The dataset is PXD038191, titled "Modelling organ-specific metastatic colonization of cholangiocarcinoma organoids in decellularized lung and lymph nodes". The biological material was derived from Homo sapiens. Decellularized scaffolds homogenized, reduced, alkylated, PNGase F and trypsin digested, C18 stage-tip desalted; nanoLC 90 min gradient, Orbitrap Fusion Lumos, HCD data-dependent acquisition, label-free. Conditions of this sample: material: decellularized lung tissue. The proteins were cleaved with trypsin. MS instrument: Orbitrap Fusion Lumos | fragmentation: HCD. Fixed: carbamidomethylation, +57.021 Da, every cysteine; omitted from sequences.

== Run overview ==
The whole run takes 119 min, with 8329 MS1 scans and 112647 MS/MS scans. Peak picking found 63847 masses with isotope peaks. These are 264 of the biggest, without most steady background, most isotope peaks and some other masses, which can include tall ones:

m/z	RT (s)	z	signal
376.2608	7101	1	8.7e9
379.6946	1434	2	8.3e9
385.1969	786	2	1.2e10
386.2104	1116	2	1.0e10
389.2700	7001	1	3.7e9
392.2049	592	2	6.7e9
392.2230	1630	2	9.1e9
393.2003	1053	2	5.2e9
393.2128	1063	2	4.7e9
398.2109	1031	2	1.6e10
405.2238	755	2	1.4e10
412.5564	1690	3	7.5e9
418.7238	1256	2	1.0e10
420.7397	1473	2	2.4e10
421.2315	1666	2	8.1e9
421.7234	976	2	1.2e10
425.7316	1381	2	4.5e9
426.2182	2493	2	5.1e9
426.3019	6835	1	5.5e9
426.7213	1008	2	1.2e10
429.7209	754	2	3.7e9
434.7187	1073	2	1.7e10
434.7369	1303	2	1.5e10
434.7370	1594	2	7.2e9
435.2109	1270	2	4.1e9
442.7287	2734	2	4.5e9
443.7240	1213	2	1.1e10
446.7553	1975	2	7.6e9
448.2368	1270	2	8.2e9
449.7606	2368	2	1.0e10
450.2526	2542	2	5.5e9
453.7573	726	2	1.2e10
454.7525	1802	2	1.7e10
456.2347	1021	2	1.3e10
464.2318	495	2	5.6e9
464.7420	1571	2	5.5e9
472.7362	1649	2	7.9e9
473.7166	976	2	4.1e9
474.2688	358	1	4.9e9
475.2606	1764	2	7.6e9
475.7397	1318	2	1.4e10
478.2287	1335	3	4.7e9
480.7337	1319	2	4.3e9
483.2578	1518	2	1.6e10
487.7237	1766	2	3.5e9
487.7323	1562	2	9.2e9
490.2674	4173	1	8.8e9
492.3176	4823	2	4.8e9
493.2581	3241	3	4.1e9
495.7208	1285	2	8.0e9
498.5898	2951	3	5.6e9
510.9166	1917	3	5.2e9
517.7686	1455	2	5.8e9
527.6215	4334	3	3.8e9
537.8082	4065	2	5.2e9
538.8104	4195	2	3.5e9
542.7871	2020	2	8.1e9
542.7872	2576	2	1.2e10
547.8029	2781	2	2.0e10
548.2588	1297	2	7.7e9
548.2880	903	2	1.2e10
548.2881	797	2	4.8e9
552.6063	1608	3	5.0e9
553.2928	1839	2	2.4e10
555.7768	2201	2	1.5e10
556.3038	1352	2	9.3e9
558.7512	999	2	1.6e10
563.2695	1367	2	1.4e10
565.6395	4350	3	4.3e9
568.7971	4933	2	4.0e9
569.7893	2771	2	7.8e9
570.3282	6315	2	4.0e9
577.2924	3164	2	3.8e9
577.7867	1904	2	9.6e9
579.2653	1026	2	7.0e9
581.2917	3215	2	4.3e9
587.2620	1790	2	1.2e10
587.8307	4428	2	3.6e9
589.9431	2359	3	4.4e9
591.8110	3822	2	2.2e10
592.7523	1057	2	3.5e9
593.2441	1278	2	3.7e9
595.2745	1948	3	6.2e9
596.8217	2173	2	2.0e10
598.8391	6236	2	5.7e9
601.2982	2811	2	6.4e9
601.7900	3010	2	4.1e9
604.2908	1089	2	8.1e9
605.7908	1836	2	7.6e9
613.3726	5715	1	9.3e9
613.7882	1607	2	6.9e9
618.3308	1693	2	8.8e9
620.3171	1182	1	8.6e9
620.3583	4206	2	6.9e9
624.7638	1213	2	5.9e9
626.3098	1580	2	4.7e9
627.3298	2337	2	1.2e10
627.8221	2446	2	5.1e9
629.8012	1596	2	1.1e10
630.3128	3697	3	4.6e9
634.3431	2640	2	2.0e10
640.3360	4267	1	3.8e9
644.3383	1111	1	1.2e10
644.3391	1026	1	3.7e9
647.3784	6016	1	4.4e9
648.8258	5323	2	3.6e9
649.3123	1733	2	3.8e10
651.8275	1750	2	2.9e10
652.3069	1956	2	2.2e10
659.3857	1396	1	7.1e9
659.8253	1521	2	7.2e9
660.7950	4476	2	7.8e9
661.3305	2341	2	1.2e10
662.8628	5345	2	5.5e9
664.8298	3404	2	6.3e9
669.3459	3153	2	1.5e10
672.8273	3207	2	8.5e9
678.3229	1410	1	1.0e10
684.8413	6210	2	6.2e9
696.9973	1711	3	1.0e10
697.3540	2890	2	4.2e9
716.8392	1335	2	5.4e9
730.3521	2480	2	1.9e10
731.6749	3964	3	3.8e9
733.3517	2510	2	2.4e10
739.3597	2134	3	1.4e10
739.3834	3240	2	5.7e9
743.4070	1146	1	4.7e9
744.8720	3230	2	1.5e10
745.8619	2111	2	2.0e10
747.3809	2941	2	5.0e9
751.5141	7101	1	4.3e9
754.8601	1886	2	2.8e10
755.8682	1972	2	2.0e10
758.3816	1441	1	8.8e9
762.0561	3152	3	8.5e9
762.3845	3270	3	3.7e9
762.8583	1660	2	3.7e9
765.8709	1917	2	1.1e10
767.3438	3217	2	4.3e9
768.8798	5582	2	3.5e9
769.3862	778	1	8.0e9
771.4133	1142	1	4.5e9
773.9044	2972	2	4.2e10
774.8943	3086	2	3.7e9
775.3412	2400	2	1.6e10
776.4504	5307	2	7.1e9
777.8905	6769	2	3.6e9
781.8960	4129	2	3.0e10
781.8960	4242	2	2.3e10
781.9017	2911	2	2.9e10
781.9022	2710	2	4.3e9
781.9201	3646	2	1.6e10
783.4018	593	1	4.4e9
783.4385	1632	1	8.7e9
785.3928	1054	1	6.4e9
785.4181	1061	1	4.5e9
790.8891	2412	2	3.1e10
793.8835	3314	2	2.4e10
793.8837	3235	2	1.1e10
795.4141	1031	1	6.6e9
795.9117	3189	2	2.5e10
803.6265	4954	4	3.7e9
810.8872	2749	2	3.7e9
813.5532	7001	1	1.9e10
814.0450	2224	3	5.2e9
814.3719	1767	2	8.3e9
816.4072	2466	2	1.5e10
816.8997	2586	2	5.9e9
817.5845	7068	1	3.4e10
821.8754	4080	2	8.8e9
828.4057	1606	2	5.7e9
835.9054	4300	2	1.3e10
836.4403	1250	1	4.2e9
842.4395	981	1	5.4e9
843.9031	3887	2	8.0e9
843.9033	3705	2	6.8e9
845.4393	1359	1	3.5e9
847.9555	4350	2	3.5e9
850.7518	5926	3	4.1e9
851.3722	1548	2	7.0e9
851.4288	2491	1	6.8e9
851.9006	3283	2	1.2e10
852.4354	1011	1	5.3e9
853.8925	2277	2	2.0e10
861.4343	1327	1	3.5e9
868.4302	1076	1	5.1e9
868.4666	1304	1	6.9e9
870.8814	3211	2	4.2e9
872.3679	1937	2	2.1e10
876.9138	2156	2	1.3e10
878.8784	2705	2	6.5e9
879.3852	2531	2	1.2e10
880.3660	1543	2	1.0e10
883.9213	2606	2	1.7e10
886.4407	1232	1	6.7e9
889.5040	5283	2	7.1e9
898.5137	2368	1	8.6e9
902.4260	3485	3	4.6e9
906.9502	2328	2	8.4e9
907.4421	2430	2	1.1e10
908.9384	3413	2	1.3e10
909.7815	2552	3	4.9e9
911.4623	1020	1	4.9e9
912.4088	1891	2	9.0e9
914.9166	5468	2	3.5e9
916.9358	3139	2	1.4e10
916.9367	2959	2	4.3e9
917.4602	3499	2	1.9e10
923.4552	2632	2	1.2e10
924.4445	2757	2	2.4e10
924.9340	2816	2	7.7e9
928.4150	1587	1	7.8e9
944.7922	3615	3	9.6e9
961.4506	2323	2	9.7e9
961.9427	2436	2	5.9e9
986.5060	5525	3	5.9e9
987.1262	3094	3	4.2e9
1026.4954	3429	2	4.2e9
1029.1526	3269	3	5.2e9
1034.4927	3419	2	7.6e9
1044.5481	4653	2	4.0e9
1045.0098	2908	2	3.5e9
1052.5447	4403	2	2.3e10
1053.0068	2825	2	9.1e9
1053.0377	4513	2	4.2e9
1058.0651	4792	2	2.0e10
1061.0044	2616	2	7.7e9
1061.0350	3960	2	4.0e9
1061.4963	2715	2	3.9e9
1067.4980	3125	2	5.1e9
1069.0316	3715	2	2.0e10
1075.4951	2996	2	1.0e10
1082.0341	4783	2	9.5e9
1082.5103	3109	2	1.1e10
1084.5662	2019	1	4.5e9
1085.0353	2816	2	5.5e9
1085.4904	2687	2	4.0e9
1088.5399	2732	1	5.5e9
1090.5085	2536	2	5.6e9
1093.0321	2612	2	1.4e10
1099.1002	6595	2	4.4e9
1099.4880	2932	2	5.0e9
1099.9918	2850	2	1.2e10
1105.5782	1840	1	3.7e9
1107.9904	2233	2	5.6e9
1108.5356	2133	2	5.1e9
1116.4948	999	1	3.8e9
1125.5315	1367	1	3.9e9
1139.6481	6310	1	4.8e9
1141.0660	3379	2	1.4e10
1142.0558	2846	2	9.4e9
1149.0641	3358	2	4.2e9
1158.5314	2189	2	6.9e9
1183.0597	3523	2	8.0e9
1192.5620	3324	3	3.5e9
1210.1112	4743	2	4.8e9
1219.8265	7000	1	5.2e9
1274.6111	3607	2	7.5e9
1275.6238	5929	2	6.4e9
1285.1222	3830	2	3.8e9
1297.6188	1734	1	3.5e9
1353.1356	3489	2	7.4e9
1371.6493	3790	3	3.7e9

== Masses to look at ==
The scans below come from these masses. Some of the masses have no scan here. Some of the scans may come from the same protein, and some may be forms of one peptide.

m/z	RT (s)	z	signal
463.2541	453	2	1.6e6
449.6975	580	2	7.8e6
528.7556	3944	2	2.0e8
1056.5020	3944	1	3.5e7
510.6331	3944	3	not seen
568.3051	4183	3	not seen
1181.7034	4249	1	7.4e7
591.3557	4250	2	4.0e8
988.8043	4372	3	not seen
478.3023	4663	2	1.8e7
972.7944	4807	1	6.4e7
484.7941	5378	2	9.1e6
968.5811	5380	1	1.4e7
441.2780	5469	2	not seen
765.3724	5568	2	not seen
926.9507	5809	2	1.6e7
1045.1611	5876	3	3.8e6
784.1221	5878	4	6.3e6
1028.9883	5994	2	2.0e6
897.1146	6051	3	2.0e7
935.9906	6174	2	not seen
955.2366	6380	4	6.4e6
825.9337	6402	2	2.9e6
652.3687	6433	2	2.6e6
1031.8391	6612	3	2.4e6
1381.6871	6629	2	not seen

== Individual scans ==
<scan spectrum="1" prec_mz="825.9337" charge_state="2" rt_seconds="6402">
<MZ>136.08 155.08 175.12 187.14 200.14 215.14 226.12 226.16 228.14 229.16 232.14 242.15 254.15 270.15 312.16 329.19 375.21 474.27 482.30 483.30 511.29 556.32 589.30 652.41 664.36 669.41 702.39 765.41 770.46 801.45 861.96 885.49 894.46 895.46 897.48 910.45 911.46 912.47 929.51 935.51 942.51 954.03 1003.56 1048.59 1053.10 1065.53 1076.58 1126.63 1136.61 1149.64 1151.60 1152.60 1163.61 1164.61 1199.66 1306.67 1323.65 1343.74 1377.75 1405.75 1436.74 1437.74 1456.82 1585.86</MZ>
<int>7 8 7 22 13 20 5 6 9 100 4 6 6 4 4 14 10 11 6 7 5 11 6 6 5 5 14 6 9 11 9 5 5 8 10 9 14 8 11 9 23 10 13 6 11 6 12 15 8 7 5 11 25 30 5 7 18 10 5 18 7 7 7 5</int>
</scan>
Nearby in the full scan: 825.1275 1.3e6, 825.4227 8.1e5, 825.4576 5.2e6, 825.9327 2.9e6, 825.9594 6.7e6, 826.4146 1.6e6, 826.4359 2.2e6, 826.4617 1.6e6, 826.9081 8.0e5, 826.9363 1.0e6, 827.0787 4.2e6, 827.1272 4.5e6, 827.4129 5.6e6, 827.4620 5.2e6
Assignments:
175.12	y1
187.14	a2
215.14	b2
232.14	y2
375.21	internal-FQV
474.27	y4
589.30	y5
702.39	y6
801.45	y7
912.47	y8-NH3
929.51	y8
1076.58	y9
1163.61	y10
1164.61	y10 isotope
1323.65	y11
1436.74	y12
1437.74	y12 isotope
Sequences that fit:
1) TLLCSFQVLDELGR	99%

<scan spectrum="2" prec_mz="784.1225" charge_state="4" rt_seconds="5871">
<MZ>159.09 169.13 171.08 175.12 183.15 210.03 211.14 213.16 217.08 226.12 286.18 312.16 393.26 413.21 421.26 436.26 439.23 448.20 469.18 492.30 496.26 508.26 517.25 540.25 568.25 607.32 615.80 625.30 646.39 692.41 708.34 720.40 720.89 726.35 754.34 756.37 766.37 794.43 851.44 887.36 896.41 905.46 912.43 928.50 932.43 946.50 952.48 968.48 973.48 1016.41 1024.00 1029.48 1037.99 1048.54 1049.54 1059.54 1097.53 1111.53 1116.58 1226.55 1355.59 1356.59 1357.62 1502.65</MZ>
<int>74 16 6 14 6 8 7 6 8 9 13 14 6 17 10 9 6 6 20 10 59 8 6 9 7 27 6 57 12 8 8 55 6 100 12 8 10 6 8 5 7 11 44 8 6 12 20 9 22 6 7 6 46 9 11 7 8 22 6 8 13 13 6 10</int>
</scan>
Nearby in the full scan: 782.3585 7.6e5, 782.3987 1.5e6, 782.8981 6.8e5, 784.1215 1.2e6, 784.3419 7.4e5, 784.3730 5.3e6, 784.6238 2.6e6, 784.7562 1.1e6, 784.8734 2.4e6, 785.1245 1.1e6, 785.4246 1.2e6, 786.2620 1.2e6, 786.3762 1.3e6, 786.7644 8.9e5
Assignments:
159.09	imm(W)
175.12	y1
183.15	internal-IP-CO
211.14	internal-IP
213.16	b2
393.26	a4
421.26	b4
439.23	y3
448.20	y7-NH3^2+
492.30	b5
496.26	y4
607.32	b6
625.30	y5
692.41	a7
708.34	y6-H2O
720.40	b7
726.35	y6
851.44	b16^2+
912.43	y7
928.50	b9-H2O
946.50	b9
973.48	b18^2+
1037.99	b19^2+
1111.53	b20^2+
Sequences that fit:
1) VLAHADIPELGSVHFDEDEFWTEGTYR	99%

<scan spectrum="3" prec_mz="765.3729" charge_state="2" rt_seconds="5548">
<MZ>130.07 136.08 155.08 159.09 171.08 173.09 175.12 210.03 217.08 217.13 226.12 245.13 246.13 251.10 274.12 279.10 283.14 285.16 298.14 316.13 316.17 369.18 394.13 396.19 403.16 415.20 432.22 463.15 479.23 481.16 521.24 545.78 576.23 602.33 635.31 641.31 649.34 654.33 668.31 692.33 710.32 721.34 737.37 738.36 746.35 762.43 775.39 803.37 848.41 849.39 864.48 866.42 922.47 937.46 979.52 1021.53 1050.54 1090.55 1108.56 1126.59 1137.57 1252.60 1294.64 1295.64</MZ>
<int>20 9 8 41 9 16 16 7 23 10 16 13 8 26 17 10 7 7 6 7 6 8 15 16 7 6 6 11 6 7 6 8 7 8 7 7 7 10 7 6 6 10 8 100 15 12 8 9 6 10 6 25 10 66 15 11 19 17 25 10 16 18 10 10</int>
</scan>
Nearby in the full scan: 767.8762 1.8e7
Assignments:
175.12	y1
246.13	a3
274.12	b3
403.16	b4
979.52	y9
1126.59	y10
Sequences that fit:
1) MAAEFDTFLASGLR via the M+1 peak	70%
2) none of these	30%

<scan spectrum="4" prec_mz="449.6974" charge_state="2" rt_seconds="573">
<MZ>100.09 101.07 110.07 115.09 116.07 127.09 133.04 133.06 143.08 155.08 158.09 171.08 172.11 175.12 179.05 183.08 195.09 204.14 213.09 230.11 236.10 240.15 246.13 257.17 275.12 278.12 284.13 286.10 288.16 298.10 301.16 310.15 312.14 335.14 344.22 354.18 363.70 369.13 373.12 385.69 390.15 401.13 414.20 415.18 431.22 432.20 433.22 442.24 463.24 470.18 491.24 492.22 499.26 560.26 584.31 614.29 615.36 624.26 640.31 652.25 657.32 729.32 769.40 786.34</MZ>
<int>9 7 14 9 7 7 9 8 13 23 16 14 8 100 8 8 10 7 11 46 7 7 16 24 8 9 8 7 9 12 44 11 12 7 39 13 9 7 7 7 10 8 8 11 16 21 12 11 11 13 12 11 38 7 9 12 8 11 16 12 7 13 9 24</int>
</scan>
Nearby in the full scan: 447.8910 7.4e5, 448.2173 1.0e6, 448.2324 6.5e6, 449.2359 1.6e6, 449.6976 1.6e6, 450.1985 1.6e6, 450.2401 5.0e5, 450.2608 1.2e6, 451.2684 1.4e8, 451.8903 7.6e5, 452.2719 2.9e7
Assignments:
101.07	a1
110.07	imm(H)
133.04	imm(C(cam))
133.06	y1
172.11	a2
183.08	b2-NH3
213.09	y2-NH3
230.11	y2
246.13	b5-H2O^2+
310.15	internal-TAH
335.14	b6^2+
354.18	b4-H2O
369.13	internal-AHC
373.12	y3-NH3
390.15	y3
470.18	internal-TAHC
491.24	b5-H2O
492.22	b5-NH3
652.25	b6-NH3
Sequences that fit:
1) QATAHCPN	40%
2) none of these	60%

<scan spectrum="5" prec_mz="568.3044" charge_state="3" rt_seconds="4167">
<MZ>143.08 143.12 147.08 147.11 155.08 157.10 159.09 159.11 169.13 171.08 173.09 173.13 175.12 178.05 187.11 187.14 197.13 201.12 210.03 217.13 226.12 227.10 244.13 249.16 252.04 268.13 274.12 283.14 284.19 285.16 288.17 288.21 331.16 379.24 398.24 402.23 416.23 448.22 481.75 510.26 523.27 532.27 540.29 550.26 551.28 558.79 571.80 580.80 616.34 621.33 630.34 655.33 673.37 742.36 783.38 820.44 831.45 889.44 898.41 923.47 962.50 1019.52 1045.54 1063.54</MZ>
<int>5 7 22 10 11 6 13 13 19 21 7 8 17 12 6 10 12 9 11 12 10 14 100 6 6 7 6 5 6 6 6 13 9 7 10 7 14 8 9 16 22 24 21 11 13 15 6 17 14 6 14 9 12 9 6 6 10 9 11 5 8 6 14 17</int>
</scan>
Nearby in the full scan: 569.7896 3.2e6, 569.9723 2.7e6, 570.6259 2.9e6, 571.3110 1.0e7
Assignments:
147.08	y1
159.11	a2
169.13	internal-PV-CO
173.13	internal-SI-CO
187.11	b2
197.13	internal-PV
201.12	internal-SI
226.12	y2-H2O
227.10	y2-NH3
244.13	y2
331.16	y3
416.23	b8^2+
481.75	b9^2+
523.27	b10-H2O^2+
532.27	b10^2+
571.80	b11-H2O^2+
580.80	b11^2+
621.33	b12-H2O^2+
630.34	b12^2+
831.45	b8
962.50	b9
1045.54	b10-H2O
1063.54	b10
Sequences that fit:
1) VSIHSLGHMTPVLSPQ	99%

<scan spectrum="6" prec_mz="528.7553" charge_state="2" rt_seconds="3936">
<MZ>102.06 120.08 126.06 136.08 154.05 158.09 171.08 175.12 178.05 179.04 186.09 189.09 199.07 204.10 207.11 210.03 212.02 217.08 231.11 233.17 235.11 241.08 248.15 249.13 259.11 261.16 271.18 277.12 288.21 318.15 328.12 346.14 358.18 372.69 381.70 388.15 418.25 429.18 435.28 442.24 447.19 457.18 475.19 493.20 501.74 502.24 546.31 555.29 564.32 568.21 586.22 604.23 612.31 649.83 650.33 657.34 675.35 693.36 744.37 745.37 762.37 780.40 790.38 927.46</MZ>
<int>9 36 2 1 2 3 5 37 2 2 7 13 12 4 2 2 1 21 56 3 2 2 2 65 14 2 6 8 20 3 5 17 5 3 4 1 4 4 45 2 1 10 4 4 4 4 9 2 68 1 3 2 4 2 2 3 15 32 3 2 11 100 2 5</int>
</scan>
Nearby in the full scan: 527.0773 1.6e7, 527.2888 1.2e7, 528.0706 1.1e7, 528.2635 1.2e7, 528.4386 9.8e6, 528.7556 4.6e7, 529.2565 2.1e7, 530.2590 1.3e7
Assignments:
102.06	a1
120.08	imm(F)
158.09	y1-NH3
175.12	y1
189.09	internal-SE-CO
199.07	internal-SE-H2O
207.11	internal-FS-CO
217.08	internal-SE
233.17	internal-FI-CO
235.11	internal-FS
249.13	a2
259.11	b2-H2O
261.16	internal-FI
271.18	y2-NH3
277.12	b2
288.21	y2
381.70	y6-H2O^2+
418.25	y3-NH3
435.28	y3
475.19	b4-H2O
493.20	b4
546.31	y4-H2O
564.32	y4
604.23	b5-H2O
675.35	y5-H2O
693.36	y5
780.40	y6
927.46	y7
Sequences that fit:
1) EFSEQ[Deamidated]FIR	99%

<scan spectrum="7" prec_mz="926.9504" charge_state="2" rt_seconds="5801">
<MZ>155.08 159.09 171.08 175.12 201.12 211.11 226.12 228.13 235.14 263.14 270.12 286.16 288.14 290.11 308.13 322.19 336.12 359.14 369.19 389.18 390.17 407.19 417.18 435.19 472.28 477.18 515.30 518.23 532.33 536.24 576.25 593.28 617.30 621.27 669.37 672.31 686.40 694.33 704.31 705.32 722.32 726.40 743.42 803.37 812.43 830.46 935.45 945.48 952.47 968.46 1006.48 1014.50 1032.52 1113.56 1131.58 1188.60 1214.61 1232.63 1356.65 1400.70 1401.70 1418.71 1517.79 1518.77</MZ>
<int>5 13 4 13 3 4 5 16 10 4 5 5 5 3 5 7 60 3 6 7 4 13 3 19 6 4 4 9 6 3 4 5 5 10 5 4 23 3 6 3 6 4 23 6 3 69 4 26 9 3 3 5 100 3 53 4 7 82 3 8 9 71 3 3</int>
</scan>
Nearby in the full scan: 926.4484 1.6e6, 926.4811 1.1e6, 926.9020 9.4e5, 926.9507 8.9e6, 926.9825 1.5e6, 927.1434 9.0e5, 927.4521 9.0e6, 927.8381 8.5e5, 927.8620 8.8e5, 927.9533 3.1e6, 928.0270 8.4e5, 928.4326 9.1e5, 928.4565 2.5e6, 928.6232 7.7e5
Assignments:
155.08	internal-GP
159.09	imm(W)
175.12	y1
201.12	internal-TV
235.14	internal-YV-CO
263.14	internal-YV
270.12	internal-WT-H2O
286.16	internal-VW
288.14	internal-WT
308.13	a3
322.19	y2
336.12	b3
407.19	a4
417.18	b4-H2O
435.19	b4
515.30	y4-NH3
532.33	y4
593.28	a5
621.27	b5
669.37	y6-NH3
686.40	y6
704.31	b6-H2O
722.32	b6
726.40	y7-NH3
743.42	y7
803.37	b7-H2O
830.46	y8
945.48	y9
1014.50	y10-H2O
1032.52	y10
1131.58	y11
1214.61	y12-H2O
1232.63	y12
1400.70	y13-H2O
1401.70	y13-H2O isotope
1418.71	y13
1517.79	y14
Sequences that fit:
1) GDYVWTVSDSGPGPLFR	99%

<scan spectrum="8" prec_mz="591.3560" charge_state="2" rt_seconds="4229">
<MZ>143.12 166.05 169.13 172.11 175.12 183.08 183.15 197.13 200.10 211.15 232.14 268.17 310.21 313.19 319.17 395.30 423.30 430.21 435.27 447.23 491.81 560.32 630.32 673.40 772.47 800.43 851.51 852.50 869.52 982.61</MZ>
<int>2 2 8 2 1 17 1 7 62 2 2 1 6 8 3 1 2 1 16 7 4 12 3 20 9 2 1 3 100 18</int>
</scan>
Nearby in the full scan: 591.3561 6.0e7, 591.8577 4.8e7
Assignments:
169.13	internal-PV-CO
172.11	a2
175.12	y1
183.08	b2-NH3
183.15	internal-LP-CO
197.13	internal-PV
200.10	b2
211.15	internal-LP
232.14	y2
310.21	internal-LPV
313.19	b3
319.17	y3
423.30	internal-LPVL
430.21	y4-NH3
435.27	y8^2+
447.23	y4
491.81	y9^2+
560.32	y5
673.40	y6
772.47	y7
851.51	y8-H2O
852.50	y8-NH3
869.52	y8
982.61	y9
Sequences that fit:
1) AQLPVLLQSGR	99%

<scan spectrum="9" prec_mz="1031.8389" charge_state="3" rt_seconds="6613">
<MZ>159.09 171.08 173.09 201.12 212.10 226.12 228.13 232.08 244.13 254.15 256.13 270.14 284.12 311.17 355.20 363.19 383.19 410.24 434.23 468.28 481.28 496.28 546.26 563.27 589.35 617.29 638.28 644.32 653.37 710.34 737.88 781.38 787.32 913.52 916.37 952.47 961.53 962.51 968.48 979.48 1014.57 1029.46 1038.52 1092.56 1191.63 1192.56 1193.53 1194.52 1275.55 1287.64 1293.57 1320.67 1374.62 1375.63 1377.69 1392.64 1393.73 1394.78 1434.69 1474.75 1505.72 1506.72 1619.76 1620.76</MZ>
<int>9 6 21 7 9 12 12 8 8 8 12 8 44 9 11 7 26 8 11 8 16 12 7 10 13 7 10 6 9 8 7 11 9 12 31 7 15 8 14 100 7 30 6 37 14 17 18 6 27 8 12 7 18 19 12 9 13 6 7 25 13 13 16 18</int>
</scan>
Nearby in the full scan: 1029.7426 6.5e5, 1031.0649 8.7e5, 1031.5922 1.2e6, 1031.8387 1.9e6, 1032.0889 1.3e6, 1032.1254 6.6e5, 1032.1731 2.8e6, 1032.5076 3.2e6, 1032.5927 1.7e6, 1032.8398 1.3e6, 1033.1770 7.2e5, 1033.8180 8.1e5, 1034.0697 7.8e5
Assignments:
173.09	y3-H2O^2+
201.12	internal-TV
212.10	internal-NP
228.13	internal-LN
256.13	b3-H2O
270.14	internal-PTA
284.12	internal-PGE
363.19	y3
383.19	internal-PGEV
434.23	y4
496.28	internal-PGEVL
546.26	internal-PTAFE
563.27	y5
617.29	internal-PTAFEA
638.28	b11-H2O^2+
710.34	y6
737.88	y14^2+
781.38	y7
787.32	b7
916.37	b8
979.48	y9
1029.46	b9
1092.56	y10
1191.63	y11
1275.55	b11-H2O
1293.57	b11
1320.67	y12
1374.62	b12-H2O
1375.63	b12-H2O isotope
1377.69	y13
1392.64	b12
1474.75	y14
1505.72	b13
1506.72	b13 isotope
1619.76	b14
1620.76	b14 isotope
Sequences that fit:
1) SSVMNMHEIYTVLNPGEVLPTAFEASEK	99%

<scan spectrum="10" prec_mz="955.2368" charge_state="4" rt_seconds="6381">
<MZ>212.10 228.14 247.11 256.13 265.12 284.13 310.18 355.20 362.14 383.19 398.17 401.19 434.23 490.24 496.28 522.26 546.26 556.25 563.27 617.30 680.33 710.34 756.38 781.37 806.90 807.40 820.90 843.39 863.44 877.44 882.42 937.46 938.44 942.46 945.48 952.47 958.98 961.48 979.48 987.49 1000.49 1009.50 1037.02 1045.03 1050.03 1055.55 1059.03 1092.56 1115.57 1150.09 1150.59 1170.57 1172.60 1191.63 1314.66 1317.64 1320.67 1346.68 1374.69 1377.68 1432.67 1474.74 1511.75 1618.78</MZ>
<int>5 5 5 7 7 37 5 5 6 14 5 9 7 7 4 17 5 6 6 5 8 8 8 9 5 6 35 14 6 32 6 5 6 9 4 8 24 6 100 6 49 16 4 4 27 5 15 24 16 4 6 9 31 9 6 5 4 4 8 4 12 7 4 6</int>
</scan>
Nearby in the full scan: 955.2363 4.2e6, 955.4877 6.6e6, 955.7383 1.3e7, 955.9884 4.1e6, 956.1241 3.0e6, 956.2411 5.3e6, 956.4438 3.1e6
Against scan 9, this peptide measures about 724.42 Da heavier. Shared peaks include scan 9's y6, y7, y9, y10, y11, y12, y13 and y14. Shifted by that mass: that scan's b7 to 1511.75 (b14 here).
Assignments:
212.10	internal-NP
228.14	internal-LN
247.11	internal-YT-H2O
265.12	internal-YT
284.13	internal-PGE
383.19	internal-PGEV
398.17	internal-NPGE
434.23	y4
490.24	y9^2+
496.28	internal-PGEVL
546.26	internal-PTAFE
563.27	y5
617.30	internal-PTAFEA
710.34	y6
756.38	b14^2+
781.37	y7
820.90	b15^2+
877.44	b16^2+
882.42	y8
958.98	b17^2+
979.48	y9
1000.49	b18-H2O^2+
1009.50	b18^2+
1050.03	b19-H2O^2+
1059.03	b19^2+
1092.56	y10
1115.57	b20^2+
1172.60	b21^2+
1191.63	y11
1320.67	y12
1374.69	b13
1377.68	y13
1474.74	y14
1511.75	b14
Sequences that fit:
1) LGTIRPSSSVMNMHEIYTVLNPGEVLPTAFEASEK	99%

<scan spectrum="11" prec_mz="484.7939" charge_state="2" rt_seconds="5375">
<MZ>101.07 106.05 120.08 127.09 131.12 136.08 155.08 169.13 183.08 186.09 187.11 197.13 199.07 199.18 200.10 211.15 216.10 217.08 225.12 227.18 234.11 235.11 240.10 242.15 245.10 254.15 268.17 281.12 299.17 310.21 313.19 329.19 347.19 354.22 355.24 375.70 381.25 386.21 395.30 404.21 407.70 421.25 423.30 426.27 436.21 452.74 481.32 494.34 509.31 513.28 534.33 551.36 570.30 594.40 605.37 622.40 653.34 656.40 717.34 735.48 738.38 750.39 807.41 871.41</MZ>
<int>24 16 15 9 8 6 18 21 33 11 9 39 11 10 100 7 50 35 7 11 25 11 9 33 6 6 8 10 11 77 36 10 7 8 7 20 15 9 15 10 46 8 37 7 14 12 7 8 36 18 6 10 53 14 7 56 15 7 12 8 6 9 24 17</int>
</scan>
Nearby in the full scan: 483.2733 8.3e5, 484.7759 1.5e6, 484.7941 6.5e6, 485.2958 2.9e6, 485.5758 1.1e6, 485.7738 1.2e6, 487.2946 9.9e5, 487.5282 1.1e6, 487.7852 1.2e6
Compared with scan 8, this peptide measures about 213.12 Da lighter. The peaks in common include that scan's b2 and b3. Moved by the same mass: that scan's y3 to 106.05 (y1 here), y4 to 234.11 (y2 here), y5 to 347.19 (y3 here), y8 to 656.40 (y6 here).
Assignments:
101.07	imm(Q)
106.05	y1
183.08	b2-NH3
200.10	b2
216.10	y2-H2O
217.08	y2-NH3
234.11	y2
310.21	internal-LPV
313.19	b3
329.19	y3-H2O
347.19	y3
355.24	internal-LLQ
423.30	internal-LPVL
481.32	a5
509.31	b5
551.36	internal-PVLLQ
594.40	a6
605.37	b6-NH3
622.40	b6
656.40	y6
735.48	b7
Sequences that fit:
1) AQLPVLLQS	99%

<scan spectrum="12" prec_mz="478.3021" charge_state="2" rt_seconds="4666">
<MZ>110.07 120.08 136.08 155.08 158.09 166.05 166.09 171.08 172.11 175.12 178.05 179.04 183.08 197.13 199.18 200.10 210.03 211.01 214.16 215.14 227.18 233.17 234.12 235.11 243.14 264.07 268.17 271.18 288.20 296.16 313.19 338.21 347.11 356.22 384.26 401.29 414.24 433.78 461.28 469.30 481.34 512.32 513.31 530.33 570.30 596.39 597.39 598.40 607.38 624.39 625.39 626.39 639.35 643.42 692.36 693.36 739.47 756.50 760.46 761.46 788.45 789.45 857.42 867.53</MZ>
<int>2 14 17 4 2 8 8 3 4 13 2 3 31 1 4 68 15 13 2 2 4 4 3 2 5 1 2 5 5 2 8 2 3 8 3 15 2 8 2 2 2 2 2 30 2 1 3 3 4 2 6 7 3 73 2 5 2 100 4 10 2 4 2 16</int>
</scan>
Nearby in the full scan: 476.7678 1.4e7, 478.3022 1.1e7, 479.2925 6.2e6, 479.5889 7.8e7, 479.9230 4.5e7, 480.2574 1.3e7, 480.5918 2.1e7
Assignments:
158.09	y1-NH3
172.11	a2
175.12	y1
183.08	b2-NH3
199.18	internal-IL-CO
200.10	b2
215.14	internal-LE-CO
227.18	internal-IL
243.14	internal-LE
271.18	y2-NH3
288.20	y2
296.16	b3-NH3
313.19	b3
338.21	internal-ILE-H2O
356.22	internal-ILE
384.26	y3-NH3
401.29	y3
433.78	y7-H2O^2+
469.30	internal-ILEI
512.32	y4-H2O
513.31	y4-NH3
530.33	y4
626.39	y5-NH3
643.42	y5
739.47	y6-NH3
756.50	y6
867.53	y7-NH3
Sequences that fit:
1) AQILEILR	98%

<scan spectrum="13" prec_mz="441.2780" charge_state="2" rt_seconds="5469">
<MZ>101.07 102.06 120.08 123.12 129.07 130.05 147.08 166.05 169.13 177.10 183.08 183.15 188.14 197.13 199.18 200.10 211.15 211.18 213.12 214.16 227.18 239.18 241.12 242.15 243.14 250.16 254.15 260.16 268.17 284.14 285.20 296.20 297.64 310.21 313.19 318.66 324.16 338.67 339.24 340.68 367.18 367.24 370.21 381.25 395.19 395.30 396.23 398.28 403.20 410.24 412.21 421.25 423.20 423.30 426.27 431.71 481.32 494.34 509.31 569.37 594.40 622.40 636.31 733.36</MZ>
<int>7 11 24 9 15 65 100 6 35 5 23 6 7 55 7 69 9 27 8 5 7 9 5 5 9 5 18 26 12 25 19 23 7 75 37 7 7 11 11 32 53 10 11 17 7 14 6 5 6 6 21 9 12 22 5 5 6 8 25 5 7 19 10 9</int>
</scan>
Compared with scan 11, the neutral mass is about 87.03 Da lighter. The peaks in common include that scan's b2, b3, b5 and b6. Shifted by that mass: scan 11's y2 to 147.08 (y1 here), y3 to 260.16 (y2 here), y6 to 569.37 (y5 here).
Assignments:
101.07	imm(Q)
129.07	y1-H2O
130.05	y1-NH3
147.08	y1
183.08	b2-NH3
200.10	b2
242.15	y2-H2O
243.14	y2-NH3
260.16	y2
285.20	a3
310.21	internal-LPV
313.19	b3
410.24	b4
423.30	internal-LPVL
481.32	a5
509.31	b5
569.37	y5
594.40	a6
622.40	b6
Sequences that fit:
1) AQLPVLLQ	99%

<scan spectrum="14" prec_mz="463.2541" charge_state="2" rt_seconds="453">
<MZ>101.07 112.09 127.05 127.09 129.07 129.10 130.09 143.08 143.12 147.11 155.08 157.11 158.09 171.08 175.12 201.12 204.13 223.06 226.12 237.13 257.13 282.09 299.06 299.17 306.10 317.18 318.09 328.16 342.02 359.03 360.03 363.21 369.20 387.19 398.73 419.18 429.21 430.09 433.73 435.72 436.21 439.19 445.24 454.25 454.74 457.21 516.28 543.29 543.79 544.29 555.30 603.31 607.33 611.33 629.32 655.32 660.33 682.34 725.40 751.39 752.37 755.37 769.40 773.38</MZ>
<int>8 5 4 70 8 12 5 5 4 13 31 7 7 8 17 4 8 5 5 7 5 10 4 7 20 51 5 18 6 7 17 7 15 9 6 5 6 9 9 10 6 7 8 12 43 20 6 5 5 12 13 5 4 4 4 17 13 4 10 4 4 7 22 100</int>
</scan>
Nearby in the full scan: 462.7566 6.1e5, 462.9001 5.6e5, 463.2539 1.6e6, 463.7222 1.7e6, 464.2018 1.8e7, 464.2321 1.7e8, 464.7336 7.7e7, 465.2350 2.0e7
Assignments:
101.07	imm(Q)
112.09	imm(R-NH3)
157.11	y1-H2O
158.09	y1-NH3
175.12	y1
226.12	internal-PGA
328.16	y7-NH3^2+
454.25	p-H2O^2+
454.74	p-NH3^2+
544.29	y6
607.33	b6
655.32	y7-NH3
751.39	b8
752.37	y8-NH3
769.40	y8
Sequences that fit:
1) RPQPGASGR	98%

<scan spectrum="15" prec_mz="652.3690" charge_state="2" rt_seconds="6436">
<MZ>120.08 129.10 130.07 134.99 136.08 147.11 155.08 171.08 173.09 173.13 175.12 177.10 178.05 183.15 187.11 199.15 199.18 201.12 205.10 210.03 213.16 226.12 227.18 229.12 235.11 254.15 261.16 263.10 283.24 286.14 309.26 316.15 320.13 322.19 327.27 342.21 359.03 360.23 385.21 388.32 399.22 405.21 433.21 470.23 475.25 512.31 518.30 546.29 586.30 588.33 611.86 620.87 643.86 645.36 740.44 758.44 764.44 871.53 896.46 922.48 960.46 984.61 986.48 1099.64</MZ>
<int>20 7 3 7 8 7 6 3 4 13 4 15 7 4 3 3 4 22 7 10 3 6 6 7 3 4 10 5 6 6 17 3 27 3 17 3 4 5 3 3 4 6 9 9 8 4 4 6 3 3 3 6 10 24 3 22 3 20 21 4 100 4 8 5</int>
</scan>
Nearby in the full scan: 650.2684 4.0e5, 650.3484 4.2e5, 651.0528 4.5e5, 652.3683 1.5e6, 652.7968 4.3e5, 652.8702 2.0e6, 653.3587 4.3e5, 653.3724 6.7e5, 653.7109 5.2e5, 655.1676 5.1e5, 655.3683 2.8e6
Assignments:
120.08	imm(F)
129.10	y1-H2O
147.11	y1
177.10	a2
205.10	b2
261.16	y2
286.14	internal-GLD
320.13	b3
360.23	y3
385.21	internal-GLDV
399.22	internal-LGLD
405.21	a4
433.21	b4
475.25	y4
518.30	a5
546.29	b5
588.33	y5
645.36	y6
740.44	y7-H2O
758.44	y7
871.53	y8
984.61	y9
1099.64	y10
Sequences that fit:
1) GFDILLGLDVNK	99%

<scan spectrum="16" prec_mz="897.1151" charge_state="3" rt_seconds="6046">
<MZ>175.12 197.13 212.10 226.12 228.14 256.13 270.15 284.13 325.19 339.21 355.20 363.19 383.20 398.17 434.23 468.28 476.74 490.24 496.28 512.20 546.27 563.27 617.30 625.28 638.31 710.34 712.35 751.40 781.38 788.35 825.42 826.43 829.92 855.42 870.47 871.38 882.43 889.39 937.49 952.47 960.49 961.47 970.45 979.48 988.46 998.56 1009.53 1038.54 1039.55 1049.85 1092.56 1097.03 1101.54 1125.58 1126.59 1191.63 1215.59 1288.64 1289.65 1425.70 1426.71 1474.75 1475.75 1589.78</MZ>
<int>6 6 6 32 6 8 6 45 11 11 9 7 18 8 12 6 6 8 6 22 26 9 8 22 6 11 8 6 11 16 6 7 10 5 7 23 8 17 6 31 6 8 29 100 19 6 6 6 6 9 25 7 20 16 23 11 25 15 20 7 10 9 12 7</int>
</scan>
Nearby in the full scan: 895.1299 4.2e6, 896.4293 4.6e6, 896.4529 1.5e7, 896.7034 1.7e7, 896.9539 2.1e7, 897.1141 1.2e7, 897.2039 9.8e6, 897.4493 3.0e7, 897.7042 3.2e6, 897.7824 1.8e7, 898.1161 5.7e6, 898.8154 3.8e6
Compared with scan 9, this peptide measures about 404.17 Da lighter. Recurring here: that scan's y4, y5, y6, y7, y9, y10, y11 and y14. Shifted by that mass: that scan's b8 to 512.20 (b4 here), b9 to 625.28 (b5 here), b11 to 889.39 (b7 here), b12 to 988.46 (b8 here), b13 to 1101.54 (b9 here).
Assignments:
212.10	internal-NP
228.14	internal-LN
270.15	internal-PTA
284.13	internal-PGE
325.19	internal-LNP
363.19	y3
383.20	internal-PGEV
398.17	internal-NPGE
434.23	y4
490.24	y9^2+
496.28	internal-PGEVL
512.20	b4
563.27	y5
617.30	internal-PTAFEA
625.28	b5
710.34	y6
781.38	y7
788.35	b6
871.38	b7-H2O
882.43	y8
889.39	b7
961.47	y9-H2O
970.45	b8-H2O
979.48	y9
988.46	b8
1092.56	y10
1101.54	b9
1191.63	y11
1215.59	b10
1474.75	y14
1475.75	y14 isotope
Sequences that fit:
1) NMHEIYTVLNPGEVLPTAFEASEK	99%

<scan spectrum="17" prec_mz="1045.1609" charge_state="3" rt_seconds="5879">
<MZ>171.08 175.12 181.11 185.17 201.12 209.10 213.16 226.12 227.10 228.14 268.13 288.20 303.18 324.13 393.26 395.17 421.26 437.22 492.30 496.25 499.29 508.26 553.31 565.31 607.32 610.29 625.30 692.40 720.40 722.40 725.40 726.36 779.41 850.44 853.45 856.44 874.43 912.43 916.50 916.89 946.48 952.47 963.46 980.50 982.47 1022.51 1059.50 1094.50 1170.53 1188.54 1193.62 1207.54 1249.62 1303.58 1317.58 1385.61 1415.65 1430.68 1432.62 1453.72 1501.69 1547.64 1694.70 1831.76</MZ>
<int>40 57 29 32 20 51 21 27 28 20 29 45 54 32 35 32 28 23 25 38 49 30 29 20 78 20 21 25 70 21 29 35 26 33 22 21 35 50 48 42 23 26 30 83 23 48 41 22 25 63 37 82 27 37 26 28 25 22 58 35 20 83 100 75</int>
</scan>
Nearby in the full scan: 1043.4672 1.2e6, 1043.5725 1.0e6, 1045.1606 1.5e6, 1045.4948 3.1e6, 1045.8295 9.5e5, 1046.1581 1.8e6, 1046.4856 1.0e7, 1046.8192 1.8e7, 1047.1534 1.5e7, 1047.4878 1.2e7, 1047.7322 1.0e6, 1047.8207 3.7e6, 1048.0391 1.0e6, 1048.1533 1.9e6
Same neutral mass as scan 2, in a different charge state and at about the same time. Recurring here: that scan's b5, b6, b7, y1, y4, y5, y6 and y7.
Assignments:
175.12	y1
181.11	internal-AH-CO
185.17	a2
209.10	internal-AH
213.16	b2
227.10	internal-PE
324.13	internal-HAD
393.26	a4
395.17	internal-AHAD
421.26	b4
437.22	internal-HADI
492.30	b5
496.25	y4
607.32	b6
625.30	y5
720.40	b7
726.36	y6
912.43	y7
1059.50	y8
1094.50	y18^2+
1170.53	y9-H2O
1188.54	y9
1207.54	y20^2+
1303.58	y10
1432.62	y11
1547.64	y12
1694.70	y13
1831.76	y14
Sequences that fit:
1) VLAHADIPELGSVHFDEDEFWTEGTYR	99%

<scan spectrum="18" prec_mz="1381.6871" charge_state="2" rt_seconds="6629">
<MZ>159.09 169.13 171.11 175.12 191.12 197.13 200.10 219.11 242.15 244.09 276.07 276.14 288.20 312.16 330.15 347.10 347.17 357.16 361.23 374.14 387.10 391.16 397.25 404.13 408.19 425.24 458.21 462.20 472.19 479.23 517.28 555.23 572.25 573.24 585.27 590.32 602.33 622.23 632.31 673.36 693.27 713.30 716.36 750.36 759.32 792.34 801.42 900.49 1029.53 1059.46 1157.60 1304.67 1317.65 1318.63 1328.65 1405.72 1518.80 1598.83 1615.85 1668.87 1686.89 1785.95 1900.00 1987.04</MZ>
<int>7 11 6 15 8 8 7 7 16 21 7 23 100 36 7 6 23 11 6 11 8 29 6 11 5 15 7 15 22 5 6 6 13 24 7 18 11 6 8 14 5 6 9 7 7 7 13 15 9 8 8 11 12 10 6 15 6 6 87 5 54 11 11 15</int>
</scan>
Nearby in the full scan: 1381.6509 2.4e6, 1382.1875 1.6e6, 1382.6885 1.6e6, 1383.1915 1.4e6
Assignments:
159.09	imm(W)
171.11	internal-VA
175.12	y1
191.12	internal-AF-CO
200.10	b2
219.11	internal-AF
244.09	internal-QD
276.14	internal-FQ
288.20	y2
330.15	b3-NH3
347.17	b3
391.16	internal-FQD
458.21	b4-NH3
462.20	internal-AFQD
572.25	b5-H2O
573.24	b5-NH3
602.33	y6
673.36	y7
716.36	internal-PLTFQE
759.32	b6-NH3
801.42	y8
900.49	y9
1029.53	y10
1059.46	b9-NH3
1157.60	y11
1304.67	y12
1317.65	y24^2+
1405.72	y13
1518.80	y14
1598.83	y15-NH3
1615.85	y15
1668.87	y16-H2O
1686.89	y16
1785.95	y17
1900.00	y18
1987.04	y19
Sequences that fit:
1) QAFQDWSNVAPLTFQEVQAGAADIR	99%

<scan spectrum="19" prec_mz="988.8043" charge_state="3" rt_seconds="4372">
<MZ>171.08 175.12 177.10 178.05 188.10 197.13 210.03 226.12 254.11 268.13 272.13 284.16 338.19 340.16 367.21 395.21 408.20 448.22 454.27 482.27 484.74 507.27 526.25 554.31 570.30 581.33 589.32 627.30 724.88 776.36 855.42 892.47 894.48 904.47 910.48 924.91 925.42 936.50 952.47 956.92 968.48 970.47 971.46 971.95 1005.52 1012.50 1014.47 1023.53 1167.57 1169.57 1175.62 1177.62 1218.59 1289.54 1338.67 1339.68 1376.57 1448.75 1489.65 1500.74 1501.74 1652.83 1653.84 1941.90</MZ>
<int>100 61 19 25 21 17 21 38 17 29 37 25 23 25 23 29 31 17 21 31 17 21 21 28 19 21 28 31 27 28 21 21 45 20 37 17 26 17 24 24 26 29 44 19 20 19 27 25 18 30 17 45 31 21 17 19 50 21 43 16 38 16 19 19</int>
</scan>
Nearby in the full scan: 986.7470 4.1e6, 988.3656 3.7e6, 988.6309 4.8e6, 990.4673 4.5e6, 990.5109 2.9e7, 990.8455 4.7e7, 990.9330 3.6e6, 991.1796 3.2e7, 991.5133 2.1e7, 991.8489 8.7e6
Assignments:
175.12	y1
340.16	internal-PQN
395.21	b4
526.25	b5
627.30	b6
776.36	y6
936.50	b9
971.46	y16^2+
1005.52	b10-H2O
1014.47	y8
1023.53	b10
1169.57	y20^2+
1289.54	y10
1376.57	y11
1489.65	y12
1941.90	y16
Sequences that fit:
1) SLGHMTPVLSPQNLLSCDTHQQQGCR	90%

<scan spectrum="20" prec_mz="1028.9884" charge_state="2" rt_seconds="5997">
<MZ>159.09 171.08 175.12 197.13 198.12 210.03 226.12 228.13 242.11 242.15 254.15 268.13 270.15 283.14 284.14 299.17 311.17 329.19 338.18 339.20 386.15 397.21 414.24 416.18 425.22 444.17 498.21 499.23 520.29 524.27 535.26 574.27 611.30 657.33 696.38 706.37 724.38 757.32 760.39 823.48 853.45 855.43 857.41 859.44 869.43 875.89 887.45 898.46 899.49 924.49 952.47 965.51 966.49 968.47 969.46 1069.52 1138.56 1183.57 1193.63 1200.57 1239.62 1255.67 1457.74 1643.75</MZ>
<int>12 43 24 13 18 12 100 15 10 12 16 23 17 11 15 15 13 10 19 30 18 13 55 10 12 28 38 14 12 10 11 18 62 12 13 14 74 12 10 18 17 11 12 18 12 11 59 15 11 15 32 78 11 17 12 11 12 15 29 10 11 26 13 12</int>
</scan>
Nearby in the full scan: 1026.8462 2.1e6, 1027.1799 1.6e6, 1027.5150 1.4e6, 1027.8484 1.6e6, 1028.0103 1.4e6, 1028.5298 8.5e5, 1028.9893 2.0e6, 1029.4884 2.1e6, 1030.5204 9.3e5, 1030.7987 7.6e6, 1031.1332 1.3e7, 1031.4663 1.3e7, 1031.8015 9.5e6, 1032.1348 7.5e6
Assignments:
159.09	imm(W)
299.17	y3-H2O
338.18	b3
339.20	internal-PQL
386.15	internal-CPQ
397.21	y4-NH3
414.24	y4
444.17	internal-PWC
498.21	b4
524.27	internal-LHCL
574.27	y5
611.30	b5
724.38	b6
857.41	y7
869.43	b7-H2O
887.45	b7
966.49	b8-H2O
1200.57	b10
1643.75	b13
Sequences that fit:
1) SLHCLLYPDTPWCPQLG	99%

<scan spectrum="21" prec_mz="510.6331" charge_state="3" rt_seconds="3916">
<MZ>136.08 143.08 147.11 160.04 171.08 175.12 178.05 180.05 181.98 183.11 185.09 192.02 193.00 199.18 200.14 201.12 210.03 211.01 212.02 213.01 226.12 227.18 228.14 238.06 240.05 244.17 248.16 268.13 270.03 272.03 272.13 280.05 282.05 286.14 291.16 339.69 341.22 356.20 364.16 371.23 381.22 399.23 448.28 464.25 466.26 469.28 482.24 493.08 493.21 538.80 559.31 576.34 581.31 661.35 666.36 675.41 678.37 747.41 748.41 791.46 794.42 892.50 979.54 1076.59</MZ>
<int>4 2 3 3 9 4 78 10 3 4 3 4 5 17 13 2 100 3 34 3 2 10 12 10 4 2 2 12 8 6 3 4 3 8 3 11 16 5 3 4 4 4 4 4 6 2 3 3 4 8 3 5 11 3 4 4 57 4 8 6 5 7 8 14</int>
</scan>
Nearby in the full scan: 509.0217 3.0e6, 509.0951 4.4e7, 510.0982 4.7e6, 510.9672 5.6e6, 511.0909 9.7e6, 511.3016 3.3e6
Assignments:
175.12	y1
199.18	a2
227.18	b2
268.13	internal-PST-H2O
286.14	internal-PST
291.16	y5^2+
339.69	y6^2+
341.22	b3
399.23	internal-LPST
466.26	y4-H2O
538.80	y10^2+
581.31	y5
661.35	y6-NH3
678.37	y6
791.46	y7
892.50	y8
979.54	y9
1076.59	y10
Sequences that fit:
1) ILNLPSTLPPHTAR	99%

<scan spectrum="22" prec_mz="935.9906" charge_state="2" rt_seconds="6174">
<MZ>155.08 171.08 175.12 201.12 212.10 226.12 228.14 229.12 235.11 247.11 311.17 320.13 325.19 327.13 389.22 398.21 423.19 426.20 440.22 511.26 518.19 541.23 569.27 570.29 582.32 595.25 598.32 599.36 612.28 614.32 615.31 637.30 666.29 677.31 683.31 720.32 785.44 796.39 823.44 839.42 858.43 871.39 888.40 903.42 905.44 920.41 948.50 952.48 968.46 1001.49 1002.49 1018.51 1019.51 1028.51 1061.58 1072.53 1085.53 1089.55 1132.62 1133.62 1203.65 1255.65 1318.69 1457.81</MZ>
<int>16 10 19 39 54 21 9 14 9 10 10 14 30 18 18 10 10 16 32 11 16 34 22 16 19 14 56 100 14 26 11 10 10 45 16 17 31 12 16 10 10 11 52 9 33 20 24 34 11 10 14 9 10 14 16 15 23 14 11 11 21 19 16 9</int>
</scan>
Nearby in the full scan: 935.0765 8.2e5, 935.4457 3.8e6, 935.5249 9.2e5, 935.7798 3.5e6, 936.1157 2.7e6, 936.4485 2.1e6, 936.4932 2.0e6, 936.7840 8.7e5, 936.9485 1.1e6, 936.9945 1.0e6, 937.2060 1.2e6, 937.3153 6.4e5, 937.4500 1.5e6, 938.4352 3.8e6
Assignments:
201.12	a2
229.12	b2
325.19	internal-PNL
389.22	y3
423.19	b4-NH3
440.22	b4
599.36	y5
785.44	y6
948.50	y7
1061.58	y8
1132.62	y9
1133.62	y9 isotope
1203.65	y10
1318.69	y11
Sequences that fit:
1) VEPNLDAALYWPLNQK	99%

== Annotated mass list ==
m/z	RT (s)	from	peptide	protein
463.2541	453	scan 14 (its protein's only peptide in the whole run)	RPQPGASGR	PAPLN (rests on one peptide)
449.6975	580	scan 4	QATAHCPN (only a guess)	TINAGL1, if the peptide is right
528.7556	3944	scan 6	EFSEQ[Deamidated]FIR	COL21A1
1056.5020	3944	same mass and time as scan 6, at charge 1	EFSEQ[Deamidated]FIR	COL21A1
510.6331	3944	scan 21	ILNLPSTLPPHTAR	MMP19
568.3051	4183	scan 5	VSIHSLGHMTPVLSPQ	TINAGL1
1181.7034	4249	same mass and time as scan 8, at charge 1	AQLPVLLQSGR	COL21A1
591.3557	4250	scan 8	AQLPVLLQSGR	COL21A1
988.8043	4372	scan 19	SLGHMTPVLSPQNLLSCDTHQQQGCR	TINAGL1
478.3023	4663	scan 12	AQILEILR	ADAMTS4 (or a close relative)
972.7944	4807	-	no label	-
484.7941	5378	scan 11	AQLPVLLQS	COL21A1
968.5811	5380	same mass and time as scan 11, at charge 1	AQLPVLLQS	COL21A1
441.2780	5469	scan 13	AQLPVLLQ	COL21A1
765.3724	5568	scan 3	MAAEFDTFLASGLR via the M+1 peak (uncertain)	MFNG, if the peptide is right
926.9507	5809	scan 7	GDYVWTVSDSGPGPLFR	MMP19
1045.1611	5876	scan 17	VLAHADIPELGSVHFDEDEFWTEGTYR	MMP19
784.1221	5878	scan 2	VLAHADIPELGSVHFDEDEFWTEGTYR	MMP19
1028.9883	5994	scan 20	SLHCLLYPDTPWCPQLG	MFNG
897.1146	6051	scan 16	NMHEIYTVLNPGEVLPTAFEASEK	TINAGL1
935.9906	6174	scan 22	VEPNLDAALYWPLNQK	MMP19
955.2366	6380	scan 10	LGTIRPSSSVMNMHEIYTVLNPGEVLPTAFEASEK	TINAGL1
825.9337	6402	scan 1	TLLCSFQVLDELGR	CTSF
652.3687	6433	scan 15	GFDILLGLDVNK	COL21A1
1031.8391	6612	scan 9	SSVMNMHEIYTVLNPGEVLPTAFEASEK	TINAGL1
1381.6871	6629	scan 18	QAFQDWSNVAPLTFQEVQAGAADIR	MMP19

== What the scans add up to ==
- Scans 2, 7, 17, 18, 21 and 22: 5 peptides of Matrix metalloproteinase-19 (MMP19, Q99542). These scans cover residues 113-126, 131-155, 176-202, 309-325 and 376-391 of its 508 residues.
- Scans 5, 9, 10, 16 and 19: 5 peptides of Tubulointerstitial nephritis antigen-like (TINAGL1, Q9GZM7). These scans cover residues 178-212 and 242-271 of its 467 residues. Scan 4 may belong here too.
- Scans 6, 8, 11, 13 and 15: 5 peptides of Collagen alpha-1(XXI) chain (COL21A1, Q96P44). These scans cover residues 230-241, 787-794 and 803-813 of its 957 residues.